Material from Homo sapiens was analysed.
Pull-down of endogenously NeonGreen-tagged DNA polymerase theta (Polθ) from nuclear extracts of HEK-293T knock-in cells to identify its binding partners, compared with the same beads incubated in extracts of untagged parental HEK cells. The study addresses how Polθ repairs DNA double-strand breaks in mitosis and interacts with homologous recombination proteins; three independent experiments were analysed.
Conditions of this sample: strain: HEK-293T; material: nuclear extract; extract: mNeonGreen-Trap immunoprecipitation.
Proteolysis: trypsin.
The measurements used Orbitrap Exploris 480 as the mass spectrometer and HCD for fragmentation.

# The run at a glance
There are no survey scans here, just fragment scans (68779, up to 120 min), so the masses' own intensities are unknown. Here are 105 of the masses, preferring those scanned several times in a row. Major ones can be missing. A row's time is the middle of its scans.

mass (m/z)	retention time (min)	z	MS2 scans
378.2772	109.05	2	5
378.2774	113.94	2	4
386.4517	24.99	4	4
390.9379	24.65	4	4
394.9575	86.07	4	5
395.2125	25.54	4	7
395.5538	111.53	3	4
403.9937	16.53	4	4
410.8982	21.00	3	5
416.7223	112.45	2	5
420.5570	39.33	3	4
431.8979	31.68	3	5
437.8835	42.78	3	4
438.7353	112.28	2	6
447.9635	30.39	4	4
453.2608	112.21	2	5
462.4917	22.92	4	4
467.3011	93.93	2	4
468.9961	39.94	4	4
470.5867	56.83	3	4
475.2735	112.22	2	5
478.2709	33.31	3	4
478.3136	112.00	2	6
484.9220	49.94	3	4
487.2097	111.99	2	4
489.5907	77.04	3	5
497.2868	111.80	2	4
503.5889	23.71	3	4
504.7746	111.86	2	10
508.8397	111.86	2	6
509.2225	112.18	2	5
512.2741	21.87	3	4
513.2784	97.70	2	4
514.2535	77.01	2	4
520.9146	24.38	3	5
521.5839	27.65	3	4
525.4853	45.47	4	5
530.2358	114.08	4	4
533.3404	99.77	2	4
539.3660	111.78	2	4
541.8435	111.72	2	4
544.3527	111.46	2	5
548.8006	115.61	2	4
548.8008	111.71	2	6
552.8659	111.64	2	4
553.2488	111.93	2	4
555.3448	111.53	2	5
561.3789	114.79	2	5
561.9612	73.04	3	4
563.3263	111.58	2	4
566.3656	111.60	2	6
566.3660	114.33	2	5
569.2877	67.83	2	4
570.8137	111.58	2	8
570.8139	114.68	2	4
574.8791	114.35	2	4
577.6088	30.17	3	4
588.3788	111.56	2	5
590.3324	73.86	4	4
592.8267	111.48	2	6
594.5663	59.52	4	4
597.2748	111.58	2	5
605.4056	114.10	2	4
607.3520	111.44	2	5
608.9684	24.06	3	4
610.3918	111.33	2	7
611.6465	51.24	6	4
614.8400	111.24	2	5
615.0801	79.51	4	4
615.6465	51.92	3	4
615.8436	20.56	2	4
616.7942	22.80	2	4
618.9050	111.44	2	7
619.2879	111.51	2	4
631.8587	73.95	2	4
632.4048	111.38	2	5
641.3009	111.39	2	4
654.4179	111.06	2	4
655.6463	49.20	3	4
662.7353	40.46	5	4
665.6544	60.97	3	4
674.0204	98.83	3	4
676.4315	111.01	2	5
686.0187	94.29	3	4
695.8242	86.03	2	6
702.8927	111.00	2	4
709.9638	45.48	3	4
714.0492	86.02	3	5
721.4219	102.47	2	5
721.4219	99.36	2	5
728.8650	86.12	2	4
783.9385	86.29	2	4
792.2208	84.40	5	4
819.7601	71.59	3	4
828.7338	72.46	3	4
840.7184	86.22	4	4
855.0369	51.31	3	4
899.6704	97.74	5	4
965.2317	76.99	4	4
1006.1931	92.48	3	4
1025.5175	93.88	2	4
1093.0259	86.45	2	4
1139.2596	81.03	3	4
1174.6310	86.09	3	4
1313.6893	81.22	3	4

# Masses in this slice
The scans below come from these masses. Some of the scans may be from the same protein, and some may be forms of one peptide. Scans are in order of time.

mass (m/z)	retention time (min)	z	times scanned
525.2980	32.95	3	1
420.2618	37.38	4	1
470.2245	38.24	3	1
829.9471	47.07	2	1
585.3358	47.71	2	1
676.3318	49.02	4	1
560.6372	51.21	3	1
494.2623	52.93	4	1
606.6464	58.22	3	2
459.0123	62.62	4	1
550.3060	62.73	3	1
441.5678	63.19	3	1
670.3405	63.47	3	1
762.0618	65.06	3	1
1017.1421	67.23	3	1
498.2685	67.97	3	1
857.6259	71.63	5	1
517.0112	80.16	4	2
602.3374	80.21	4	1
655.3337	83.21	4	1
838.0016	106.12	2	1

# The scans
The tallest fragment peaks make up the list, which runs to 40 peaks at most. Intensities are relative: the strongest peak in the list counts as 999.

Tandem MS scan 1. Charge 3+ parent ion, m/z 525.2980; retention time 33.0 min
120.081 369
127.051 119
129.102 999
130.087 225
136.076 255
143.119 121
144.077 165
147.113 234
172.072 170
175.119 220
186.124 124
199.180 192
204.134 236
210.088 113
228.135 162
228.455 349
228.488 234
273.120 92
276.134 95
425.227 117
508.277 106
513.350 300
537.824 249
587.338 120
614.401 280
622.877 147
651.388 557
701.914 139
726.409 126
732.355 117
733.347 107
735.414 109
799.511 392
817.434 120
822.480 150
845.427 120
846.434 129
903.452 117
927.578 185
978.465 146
Peptide call: NGTGGLFQGKTPLRK (very strong, 99%)
Source protein: Targeting protein for Xklp2 (TPX2, Q9ULW0)
Annotated peaks:
129.102  y1-H2O+
651.388  y12++
799.511  y7+
120.081  imm F
513.350  y4+
614.401  y5+
537.824  y9++
147.113  y1+
130.087  y1-NH3+
927.578  y8+
172.072  b2+
144.077  a2+
228.135  GGL internal
622.877  y11++
701.914  y13++
186.124  GK internal
276.134  FQ internal
273.120  b3+

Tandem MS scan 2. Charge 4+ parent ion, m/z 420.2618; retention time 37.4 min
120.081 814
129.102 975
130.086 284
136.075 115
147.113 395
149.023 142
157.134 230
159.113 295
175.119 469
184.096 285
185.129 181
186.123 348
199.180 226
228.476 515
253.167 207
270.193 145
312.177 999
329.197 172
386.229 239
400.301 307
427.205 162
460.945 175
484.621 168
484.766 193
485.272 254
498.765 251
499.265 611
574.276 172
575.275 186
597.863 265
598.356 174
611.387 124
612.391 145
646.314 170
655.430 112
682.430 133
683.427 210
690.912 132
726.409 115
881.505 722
Peptide call: ILASVGKKPPQEIGIK (strong, 90%)
Source protein: Integrator complex subunit 6-like (INTS6L, Q5JSJ4)
Annotated peaks:
129.102  y1-H2O+
881.505  y8+
147.113  y1+
159.113  y3++
130.086  y1-NH3+
597.863  y11++
199.180  a2+
460.945  y13+++
484.621  y14+++
690.912  y13++

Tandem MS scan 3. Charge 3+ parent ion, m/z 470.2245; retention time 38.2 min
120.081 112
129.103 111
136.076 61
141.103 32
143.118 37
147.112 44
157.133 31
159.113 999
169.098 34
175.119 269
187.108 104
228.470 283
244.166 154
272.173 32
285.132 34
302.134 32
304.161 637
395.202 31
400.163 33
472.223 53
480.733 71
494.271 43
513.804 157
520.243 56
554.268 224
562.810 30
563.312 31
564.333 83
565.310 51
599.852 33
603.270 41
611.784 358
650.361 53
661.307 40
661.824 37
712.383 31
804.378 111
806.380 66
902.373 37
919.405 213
Peptide call: SVDFHFRTDER (very strong, 99%)
Source protein: Targeting protein for Xklp2 (TPX2, Q9ULW0)
Annotated peaks:
159.113  a2+
304.161  y2+
611.784  y9++
175.119  y1+
554.268  y8++
120.081  imm F
187.108  b2+
480.733  y7++
806.380  y6-NH3+
472.223  y7-NH3++
603.270  y9-NH3++
285.132  FH internal
169.098  b2-H2O+
400.163  DFH internal
302.134  b3+

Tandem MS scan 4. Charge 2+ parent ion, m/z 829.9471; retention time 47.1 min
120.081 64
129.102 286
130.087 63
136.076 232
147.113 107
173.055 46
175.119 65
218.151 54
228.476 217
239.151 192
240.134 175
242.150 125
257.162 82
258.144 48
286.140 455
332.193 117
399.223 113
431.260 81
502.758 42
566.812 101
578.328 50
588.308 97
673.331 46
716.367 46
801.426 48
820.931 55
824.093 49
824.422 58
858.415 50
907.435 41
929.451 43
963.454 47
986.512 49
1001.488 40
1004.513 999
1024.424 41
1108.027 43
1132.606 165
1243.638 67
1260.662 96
Peptide call: DGLIQKPGSNAFVGGAK (very strong, 99%)
Source protein: Integrator complex subunit 6-like (INTS6L, Q5JSJ4)
Annotated peaks:
1004.513  y11+
286.140  b3+
129.102  y1-H2O+
1132.606  y12+
242.150  IQ internal
332.193  y4+
399.223  b4+
147.113  y1+
566.812  y12++
1260.662  y13+
257.162  y3-H2O+
431.260  y5+
1243.638  y13-NH3+
120.081  imm F
130.087  y1-NH3+
820.931  precursor-H2O++
218.151  y2+
578.328  y6+
986.512  y11-H2O+
258.144  a3+
173.055  b2+
502.758  y11++

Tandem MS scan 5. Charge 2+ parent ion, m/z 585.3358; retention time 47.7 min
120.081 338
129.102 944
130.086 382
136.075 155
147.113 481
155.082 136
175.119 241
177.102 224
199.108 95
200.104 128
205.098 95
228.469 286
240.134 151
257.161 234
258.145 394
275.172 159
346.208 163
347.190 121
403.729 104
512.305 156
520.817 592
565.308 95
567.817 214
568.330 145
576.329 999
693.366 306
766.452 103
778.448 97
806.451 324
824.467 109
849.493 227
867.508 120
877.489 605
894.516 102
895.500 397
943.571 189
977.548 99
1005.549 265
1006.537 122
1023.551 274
Peptide call: EPSLRQLAQK (very strong, 99%)
Source protein: Ubiquitin-ribosomal protein eL40 fusion protein (UBA52, P62987)
Annotated peaks:
576.329  precursor-H2O++
129.102  y1-H2O+
877.489  b8-H2O+
520.817  y9++
147.113  y1+
895.500  b8+
258.145  y2-NH3+
130.086  y1-NH3+
806.451  b7-H2O+
693.366  b6-H2O+
1023.551  b9+
1005.549  b9-H2O+
257.161  y2-H2O+
943.571  y8+
346.208  y3+
275.172  y2+
512.305  y9-NH3++
200.104  AQ internal
1006.537  b9-NH3+
347.190  b6-H2O++
867.508  a8+
824.467  b7+
403.729  b7-H2O++
565.308  b5-H2O+
199.108  a2+

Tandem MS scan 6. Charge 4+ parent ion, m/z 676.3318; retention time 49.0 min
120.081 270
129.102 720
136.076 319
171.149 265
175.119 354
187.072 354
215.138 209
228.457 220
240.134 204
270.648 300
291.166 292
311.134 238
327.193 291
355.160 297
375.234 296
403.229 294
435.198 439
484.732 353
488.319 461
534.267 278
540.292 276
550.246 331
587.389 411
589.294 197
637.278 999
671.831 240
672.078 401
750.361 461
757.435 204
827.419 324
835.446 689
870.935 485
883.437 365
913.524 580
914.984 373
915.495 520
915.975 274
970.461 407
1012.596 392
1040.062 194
Peptide call: EAQLQSRKEYEQELSDDLHVER (strong, 90%)
Source protein: Large ribosomal subunit protein mL55 (MRPL55, Q7Z7F7)
Annotated peaks:
970.461  y8+
672.078  precursor-NH3++++
883.437  y7+
175.119  y1+
136.076  imm Y
270.648  y4++
403.229  y3+
327.193  y5++
540.292  y4+
671.831  precursor-H2O++++
311.134  b3-H2O+

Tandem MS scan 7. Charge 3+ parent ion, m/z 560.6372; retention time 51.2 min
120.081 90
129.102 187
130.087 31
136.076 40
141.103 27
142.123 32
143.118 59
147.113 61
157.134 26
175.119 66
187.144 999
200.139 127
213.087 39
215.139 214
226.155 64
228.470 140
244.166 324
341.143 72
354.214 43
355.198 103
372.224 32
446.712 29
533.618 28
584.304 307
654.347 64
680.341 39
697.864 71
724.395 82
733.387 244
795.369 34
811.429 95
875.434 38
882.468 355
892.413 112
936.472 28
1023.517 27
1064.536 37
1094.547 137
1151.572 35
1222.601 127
Peptide call: TLASPLREIDPDQPK (very strong, 99%)
Source protein: Integrator complex subunit 6-like (INTS6L, Q5JSJ4)
Annotated peaks:
187.144  a2+
244.166  y2+
584.304  y5+
733.387  y13++
215.139  b2+
129.102  y1-H2O+
355.198  b4-H2O+
724.395  PLREID internal
341.143  PDQ internal
697.864  y12++
654.347  y11++
226.155  y2-H2O+
147.113  y1+
354.214  y3-H2O+
213.087  DP internal
372.224  y3+
130.087  y1-NH3+

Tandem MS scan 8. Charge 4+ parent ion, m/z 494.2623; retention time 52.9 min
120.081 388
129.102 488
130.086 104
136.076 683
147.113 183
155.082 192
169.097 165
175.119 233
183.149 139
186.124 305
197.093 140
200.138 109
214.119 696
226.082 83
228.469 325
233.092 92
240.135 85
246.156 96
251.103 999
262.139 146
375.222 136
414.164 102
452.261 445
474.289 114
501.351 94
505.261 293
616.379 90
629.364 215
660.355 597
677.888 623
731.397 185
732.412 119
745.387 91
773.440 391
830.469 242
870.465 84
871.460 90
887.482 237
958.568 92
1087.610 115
Peptide call: DYQNVPGIEKVDDVVKR (very strong, 99%)
Source protein: Small ribosomal subunit protein uS15m (MRPS15, P82914)
Annotated peaks:
251.103  a2+
214.119  NV internal
136.076  imm Y
677.888  y12++
452.261  y12+++
186.124  NV-CO internal
830.469  y7+
175.119  y1+
629.364  y11++
155.082  PG internal
1087.610  y9+
501.351  y4+
958.568  y8+
616.379  y5+

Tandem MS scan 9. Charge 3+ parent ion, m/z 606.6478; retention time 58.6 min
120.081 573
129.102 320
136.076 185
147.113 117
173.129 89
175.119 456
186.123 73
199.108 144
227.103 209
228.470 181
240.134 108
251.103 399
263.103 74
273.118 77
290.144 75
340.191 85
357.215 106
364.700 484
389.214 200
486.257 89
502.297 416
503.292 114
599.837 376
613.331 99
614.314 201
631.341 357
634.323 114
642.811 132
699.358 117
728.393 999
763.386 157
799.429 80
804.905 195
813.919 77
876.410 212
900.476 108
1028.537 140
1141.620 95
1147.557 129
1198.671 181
Peptide call: DYQNVPGIEKVDDVVK (weak, 60%)
Source protein: Small ribosomal subunit protein uS15m (MRPS15, P82914), if the peptide is right
Annotated peaks:
251.103  a2+
599.837  y11++
129.102  y1-H2O+
136.076  imm Y
1198.671  y11+
147.113  y1+
173.129  y3++

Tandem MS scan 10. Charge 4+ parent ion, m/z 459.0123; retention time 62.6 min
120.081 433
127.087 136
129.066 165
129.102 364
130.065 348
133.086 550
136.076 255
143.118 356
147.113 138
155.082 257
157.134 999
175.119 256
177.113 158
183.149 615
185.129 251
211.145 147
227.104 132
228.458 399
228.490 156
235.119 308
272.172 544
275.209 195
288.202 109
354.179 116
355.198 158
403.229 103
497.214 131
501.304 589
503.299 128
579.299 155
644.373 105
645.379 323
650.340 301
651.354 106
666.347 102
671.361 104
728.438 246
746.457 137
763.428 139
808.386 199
Peptide call: ALPLPHFDTINLPEKK (strong, 90%)
Source protein: Targeting protein for Xklp2 (TPX2, Q9ULW0)
Annotated peaks:
157.134  a2+
501.304  y4+
120.081  imm F
129.102  y1-H2O+
185.129  b2+
728.438  y6+
275.209  y2+
355.198  PEK internal
147.113  y1+
497.214  PHFD internal
671.361  y11++

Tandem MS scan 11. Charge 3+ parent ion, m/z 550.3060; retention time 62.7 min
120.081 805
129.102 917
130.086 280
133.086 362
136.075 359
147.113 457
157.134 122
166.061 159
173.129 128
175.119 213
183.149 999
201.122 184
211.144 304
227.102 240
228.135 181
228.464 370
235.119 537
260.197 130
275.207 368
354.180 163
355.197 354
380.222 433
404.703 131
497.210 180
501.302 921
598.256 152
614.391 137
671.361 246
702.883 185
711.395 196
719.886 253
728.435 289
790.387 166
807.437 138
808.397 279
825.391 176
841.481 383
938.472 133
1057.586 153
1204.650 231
Against scan 10, this peptide measures about 184.12 Da lighter. The peaks in common include scan 10's y1+, y2+, y4+, y6+ and y11++.
Peptide call: PLPHFDTINLPEKK (very strong, 99%)
Source protein: Targeting protein for Xklp2 (TPX2, Q9ULW0)
Annotated peaks:
183.149  a2+
501.302  y4+
129.102  y1-H2O+
120.081  imm F
235.119  PH internal
147.113  y1+
275.207  y2+
355.197  PEK internal
211.144  b2+
728.435  y6+
130.086  y1-NH3+
808.397  b7+
719.886  y12++
671.361  y11++
227.102  PE internal
1204.650  y10+
228.135  IN internal
497.210  PHFD internal
790.387  b7-H2O+
354.180  b6++
1057.586  y9+
614.391  y5+
404.703  b7++

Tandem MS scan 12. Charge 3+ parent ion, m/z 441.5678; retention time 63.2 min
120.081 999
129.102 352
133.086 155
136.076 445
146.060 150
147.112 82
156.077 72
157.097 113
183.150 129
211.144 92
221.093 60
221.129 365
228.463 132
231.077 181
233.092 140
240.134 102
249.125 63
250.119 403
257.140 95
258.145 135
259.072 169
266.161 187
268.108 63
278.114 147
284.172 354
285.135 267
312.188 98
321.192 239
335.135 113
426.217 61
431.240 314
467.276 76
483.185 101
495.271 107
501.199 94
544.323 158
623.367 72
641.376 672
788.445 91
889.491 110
Peptide call: NYGVTFPIFHK (very strong, 99%)
Source protein: Probable glutathione peroxidase 8 (GPX8, Q8TED1)
Annotated peaks:
120.081  imm F
641.376  y5+
136.076  imm Y
250.119  a2+
221.129  TF-CO internal
284.172  y2+
129.102  y1-H2O+
431.240  y3+
285.135  FH internal
321.192  y5++
266.161  y2-H2O+
544.323  y4+
278.114  b2+
258.145  GVT internal
183.150  PI-CO internal
157.097  GV internal
335.135  b3+
889.491  y7+
495.271  PIFH internal
240.134  GVT-H2O internal
257.140  FH-CO internal
211.144  PI internal
788.445  y6+
147.112  y1+
249.125  TF internal
221.093  YG internal

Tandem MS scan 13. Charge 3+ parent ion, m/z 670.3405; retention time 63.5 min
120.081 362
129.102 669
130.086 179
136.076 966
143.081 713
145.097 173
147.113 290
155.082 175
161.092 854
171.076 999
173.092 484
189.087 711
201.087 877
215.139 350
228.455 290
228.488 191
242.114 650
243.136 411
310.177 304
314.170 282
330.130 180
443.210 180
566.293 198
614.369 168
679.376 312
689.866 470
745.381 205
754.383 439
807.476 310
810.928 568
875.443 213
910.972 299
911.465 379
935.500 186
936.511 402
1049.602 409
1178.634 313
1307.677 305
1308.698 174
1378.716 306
Peptide call: STAELEAEELEKLQQYK (very strong, 99%)
Source protein: Targeting protein for Xklp2 (TPX2, Q9ULW0)
Annotated peaks:
171.076  b2-H2O+
136.076  imm Y
201.087  AE internal
161.092  a2+
189.087  b2+
129.102  y1-H2O+
242.114  b3-H2O+
810.928  y13++
173.092  TA internal
689.866  y11++
754.383  y12++
243.136  EL internal
1049.602  y8+
936.511  y7+
215.139  EL-CO internal
1178.634  y9+
679.376  y5+
807.476  y6+
1378.716  y11+
1307.677  y10+
310.177  y2+
910.972  y15++
147.113  y1+
314.170  AEL internal
875.443  y14++
745.381  y12-H2O++
566.293  y4+
330.130  EAE internal
443.210  AELE internal
130.086  y1-NH3+
155.082  TA-H2O internal
145.097  TA-CO internal

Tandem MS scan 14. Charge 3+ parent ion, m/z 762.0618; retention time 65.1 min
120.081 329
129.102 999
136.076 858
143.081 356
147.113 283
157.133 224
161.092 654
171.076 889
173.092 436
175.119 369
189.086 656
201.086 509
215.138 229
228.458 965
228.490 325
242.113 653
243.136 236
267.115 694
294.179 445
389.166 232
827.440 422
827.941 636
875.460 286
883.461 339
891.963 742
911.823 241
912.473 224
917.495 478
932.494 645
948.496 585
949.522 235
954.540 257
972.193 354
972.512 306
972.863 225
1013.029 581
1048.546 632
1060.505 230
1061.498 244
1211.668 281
Relative to scan 13, this peptide measures about 275.16 Da heavier. Recurring here: scan 13's b2+ and y1+. Moved by the same mass, divided by the ion's charge: scan 13's y5+ to 954.540 (y7+ here), y7+ to 1211.668 (y9+ here), y11++ to 827.440 (y13++ here), y12++ to 891.963 (y14++ here), y13++ to 948.496 (y15++ here).
Peptide call: STAELEAEELEKLQQYKFK (very strong, 99%)
Source protein: Targeting protein for Xklp2 (TPX2, Q9ULW0)
Annotated peaks:
129.102  y1-H2O+
171.076  b2-H2O+
136.076  imm Y
891.963  y14++
189.086  b2+
161.092  a2+
242.113  b3-H2O+
827.941  y13++ isotope
1048.546  y17++
948.496  y15++
1013.029  y16++
201.086  AE internal
294.179  y2+
173.092  TA internal
827.440  y13++
883.461  y14-NH3++
120.081  imm F
147.113  y1+
1211.668  y9+
954.540  y7+
389.166  b4+

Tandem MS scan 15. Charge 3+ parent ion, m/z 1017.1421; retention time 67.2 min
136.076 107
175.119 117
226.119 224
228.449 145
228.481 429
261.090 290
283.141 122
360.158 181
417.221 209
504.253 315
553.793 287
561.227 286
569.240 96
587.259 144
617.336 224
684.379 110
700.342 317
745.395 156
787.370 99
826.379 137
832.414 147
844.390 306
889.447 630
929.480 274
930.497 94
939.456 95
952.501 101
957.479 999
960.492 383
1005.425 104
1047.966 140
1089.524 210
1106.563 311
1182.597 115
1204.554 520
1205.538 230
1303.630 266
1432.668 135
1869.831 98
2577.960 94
Peptide call: [Acetyl]-AM[Oxidation]VVSSWRDPQDDVAGGNPGGPNPAAQAAR (weak, 60%)
Source protein: COUP transcription factor 1 (NR2F1, P10589), if the peptide is right
Annotated peaks:
1106.563  y12+
261.090  b2+
553.793  y12++
360.158  b3+
283.141  NPA internal
175.119  y1+
684.379  y7+
952.501  y10+

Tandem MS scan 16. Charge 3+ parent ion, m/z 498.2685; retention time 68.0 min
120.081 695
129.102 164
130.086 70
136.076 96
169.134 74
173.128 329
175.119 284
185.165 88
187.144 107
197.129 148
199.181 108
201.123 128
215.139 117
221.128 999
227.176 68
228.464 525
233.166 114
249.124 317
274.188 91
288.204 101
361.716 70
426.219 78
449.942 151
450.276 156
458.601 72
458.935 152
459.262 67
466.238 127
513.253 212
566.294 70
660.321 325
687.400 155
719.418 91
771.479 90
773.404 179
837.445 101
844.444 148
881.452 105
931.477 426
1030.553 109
Peptide call: TFITVSALFSHNR (very strong, 99%)
Source protein: Zinc finger protein ZXDC (ZXDC, Q2QGD7) (or a close relative)
Annotated peaks:
221.128  a2+
120.081  imm F
931.477  y8+
173.128  TV-CO internal
660.321  y5+
249.124  b2+
175.119  y1+
513.253  y4+
773.404  y6+
844.444  y7+
197.129  IT-H2O internal
201.123  TV internal
466.238  y8++
215.139  IT internal
1030.553  y9+
187.144  IT-CO internal
426.219  y3+
566.294  y10++

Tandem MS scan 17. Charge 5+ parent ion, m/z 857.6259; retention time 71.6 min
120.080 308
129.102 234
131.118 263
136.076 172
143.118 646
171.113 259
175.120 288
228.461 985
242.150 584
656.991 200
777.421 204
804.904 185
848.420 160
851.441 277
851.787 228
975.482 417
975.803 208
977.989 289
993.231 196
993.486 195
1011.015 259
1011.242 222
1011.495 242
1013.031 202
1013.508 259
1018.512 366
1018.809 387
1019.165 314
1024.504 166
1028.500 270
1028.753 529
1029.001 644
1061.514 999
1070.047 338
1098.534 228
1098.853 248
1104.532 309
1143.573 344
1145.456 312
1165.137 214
Peptide call: no reliable match

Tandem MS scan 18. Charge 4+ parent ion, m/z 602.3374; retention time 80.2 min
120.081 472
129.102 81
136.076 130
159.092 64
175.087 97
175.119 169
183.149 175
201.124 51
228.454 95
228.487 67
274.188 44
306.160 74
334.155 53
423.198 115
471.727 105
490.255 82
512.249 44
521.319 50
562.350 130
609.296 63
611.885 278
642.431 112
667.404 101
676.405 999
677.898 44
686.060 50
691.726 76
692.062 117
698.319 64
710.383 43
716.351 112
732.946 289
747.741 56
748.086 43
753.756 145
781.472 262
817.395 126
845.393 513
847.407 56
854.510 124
Peptide call: FWK[Formyl]PEEPIEVIRPDIAALVR (weak, 50%)
Source protein: Probable glutathione peroxidase 8 (GPX8, Q8TED1), if the peptide is right
Annotated peaks:
676.405  y12++
845.393  b6+
120.081  imm F
732.946  y13++
611.885  y11++
781.472  y14++
175.119  y1+
753.756  y19+++
562.350  y10++
854.510  y8+
692.062  y18+++ isotope
423.198  b6++
642.431  y6+
471.727  b7++
667.404  y12-H2O++
691.726  y18+++
306.160  a2+
159.092  imm W
334.155  b2+
521.319  y14+++
274.188  y2+

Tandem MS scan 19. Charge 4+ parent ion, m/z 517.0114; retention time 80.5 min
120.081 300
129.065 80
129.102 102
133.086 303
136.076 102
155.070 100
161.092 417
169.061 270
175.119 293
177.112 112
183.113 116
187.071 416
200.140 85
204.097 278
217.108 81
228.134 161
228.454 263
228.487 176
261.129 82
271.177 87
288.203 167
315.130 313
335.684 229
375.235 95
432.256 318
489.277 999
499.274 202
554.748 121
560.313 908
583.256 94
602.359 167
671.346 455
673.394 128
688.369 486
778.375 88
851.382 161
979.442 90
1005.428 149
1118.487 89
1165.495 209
Peptide call: QQGFDRNM[Oxidation]LGTLAGANSLR (strong, 90%)
Source protein: Plakophilin-1 (PKP1, Q13835)
Annotated peaks:
489.277  y4+
560.313  y5+
688.369  y7+
671.346  y7-NH3+
120.081  imm F
175.119  y1+
335.684  y7-H2O++
288.203  y2+
375.235  y3+
271.177  y2-NH3+
129.065  AG internal

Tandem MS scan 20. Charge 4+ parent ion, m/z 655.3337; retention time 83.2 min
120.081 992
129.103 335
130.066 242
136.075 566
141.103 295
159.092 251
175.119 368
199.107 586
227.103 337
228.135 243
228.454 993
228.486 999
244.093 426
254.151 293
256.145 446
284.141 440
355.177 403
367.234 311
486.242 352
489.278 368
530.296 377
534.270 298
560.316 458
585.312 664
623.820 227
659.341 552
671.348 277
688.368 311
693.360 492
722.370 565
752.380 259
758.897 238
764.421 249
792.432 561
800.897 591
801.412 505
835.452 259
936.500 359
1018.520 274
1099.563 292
Peptide call: YPGVIYVPEPWAFYTLHVSSRH (very strong, 99%)
Source protein: Ceroid-lipofuscinosis neuronal protein 6 (CLN6, Q9NWW5)
Annotated peaks:
120.081  imm F
585.312  y5+
800.897  y13++
199.107  PE-CO internal
136.075  imm Y
722.370  y6+
792.432  b7+
659.341  y11++
693.360  b6+
256.145  PW-CO internal
284.141  PW internal
355.177  PWA internal
530.296  b5+
936.500  y8+
486.242  y4+
227.103  PE internal
367.234  PGVI internal
534.270  y13+++
254.151  PGV internal
1099.563  y9+
1018.520  b9+
835.452  y7+
752.380  y12++
159.092  imm W
623.820  y10++

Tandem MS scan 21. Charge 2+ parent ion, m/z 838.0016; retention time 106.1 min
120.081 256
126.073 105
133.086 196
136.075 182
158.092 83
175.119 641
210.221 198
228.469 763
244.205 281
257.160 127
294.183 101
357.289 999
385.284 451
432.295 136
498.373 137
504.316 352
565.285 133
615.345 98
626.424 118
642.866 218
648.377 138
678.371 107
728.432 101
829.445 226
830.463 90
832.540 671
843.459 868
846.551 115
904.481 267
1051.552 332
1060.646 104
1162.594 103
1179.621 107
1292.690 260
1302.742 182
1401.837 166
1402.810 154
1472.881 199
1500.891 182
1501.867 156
Peptide call: no confident match

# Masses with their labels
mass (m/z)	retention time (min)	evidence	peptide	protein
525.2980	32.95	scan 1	NGTGGLFQGKTPLRK	TPX2
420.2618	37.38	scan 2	ILASVGKKPPQEIGIK	INTS6L
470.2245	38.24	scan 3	SVDFHFRTDER	TPX2
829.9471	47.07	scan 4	DGLIQKPGSNAFVGGAK	INTS6L
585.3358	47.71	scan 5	EPSLRQLAQK	UBA52
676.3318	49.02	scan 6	EAQLQSRKEYEQELSDDLHVER	MRPL55
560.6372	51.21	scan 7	TLASPLREIDPDQPK	INTS6L
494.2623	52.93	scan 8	DYQNVPGIEKVDDVVKR	MRPS15
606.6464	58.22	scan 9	DYQNVPGIEKVDDVVK (uncertain)	MRPS15, if the peptide is right
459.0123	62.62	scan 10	ALPLPHFDTINLPEKK	TPX2
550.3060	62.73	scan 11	PLPHFDTINLPEKK	TPX2
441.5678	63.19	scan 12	NYGVTFPIFHK	GPX8
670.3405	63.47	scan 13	STAELEAEELEKLQQYK	TPX2
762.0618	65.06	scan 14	STAELEAEELEKLQQYKFK	TPX2
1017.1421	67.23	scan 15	[Acetyl]-AM[Oxidation]VVSSWRDPQDDVAGGNPGGPNPAAQAAR (uncertain)	NR2F1, if the peptide is right
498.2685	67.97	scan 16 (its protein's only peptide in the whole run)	TFITVSALFSHNR	ZXDC (or a close relative) (rests on one peptide)
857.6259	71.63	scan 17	not assigned	-
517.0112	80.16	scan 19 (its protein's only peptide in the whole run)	QQGFDRNM[Oxidation]LGTLAGANSLR	PKP1 (rests on one peptide)
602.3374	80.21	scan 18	FWK[Formyl]PEEPIEVIRPDIAALVR (only a guess)	GPX8, if the peptide is right
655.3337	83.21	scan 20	YPGVIYVPEPWAFYTLHVSSRH	CLN6
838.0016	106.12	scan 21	not assigned	-

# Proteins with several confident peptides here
- Scans 1, 3, 10, 11, 13 and 14: 6 peptides of Targeting protein for Xklp2 (TPX2, Q9ULW0). These scans cover residues 49-63, 257-267, 385-403 and 568-583 of its 747 residues.
- Scans 2, 4 and 7: 3 peptides of Integrator complex subunit 6-like (INTS6L, Q5JSJ4). These scans cover residues 437-452, 563-577 and 727-743 of its 861 residues.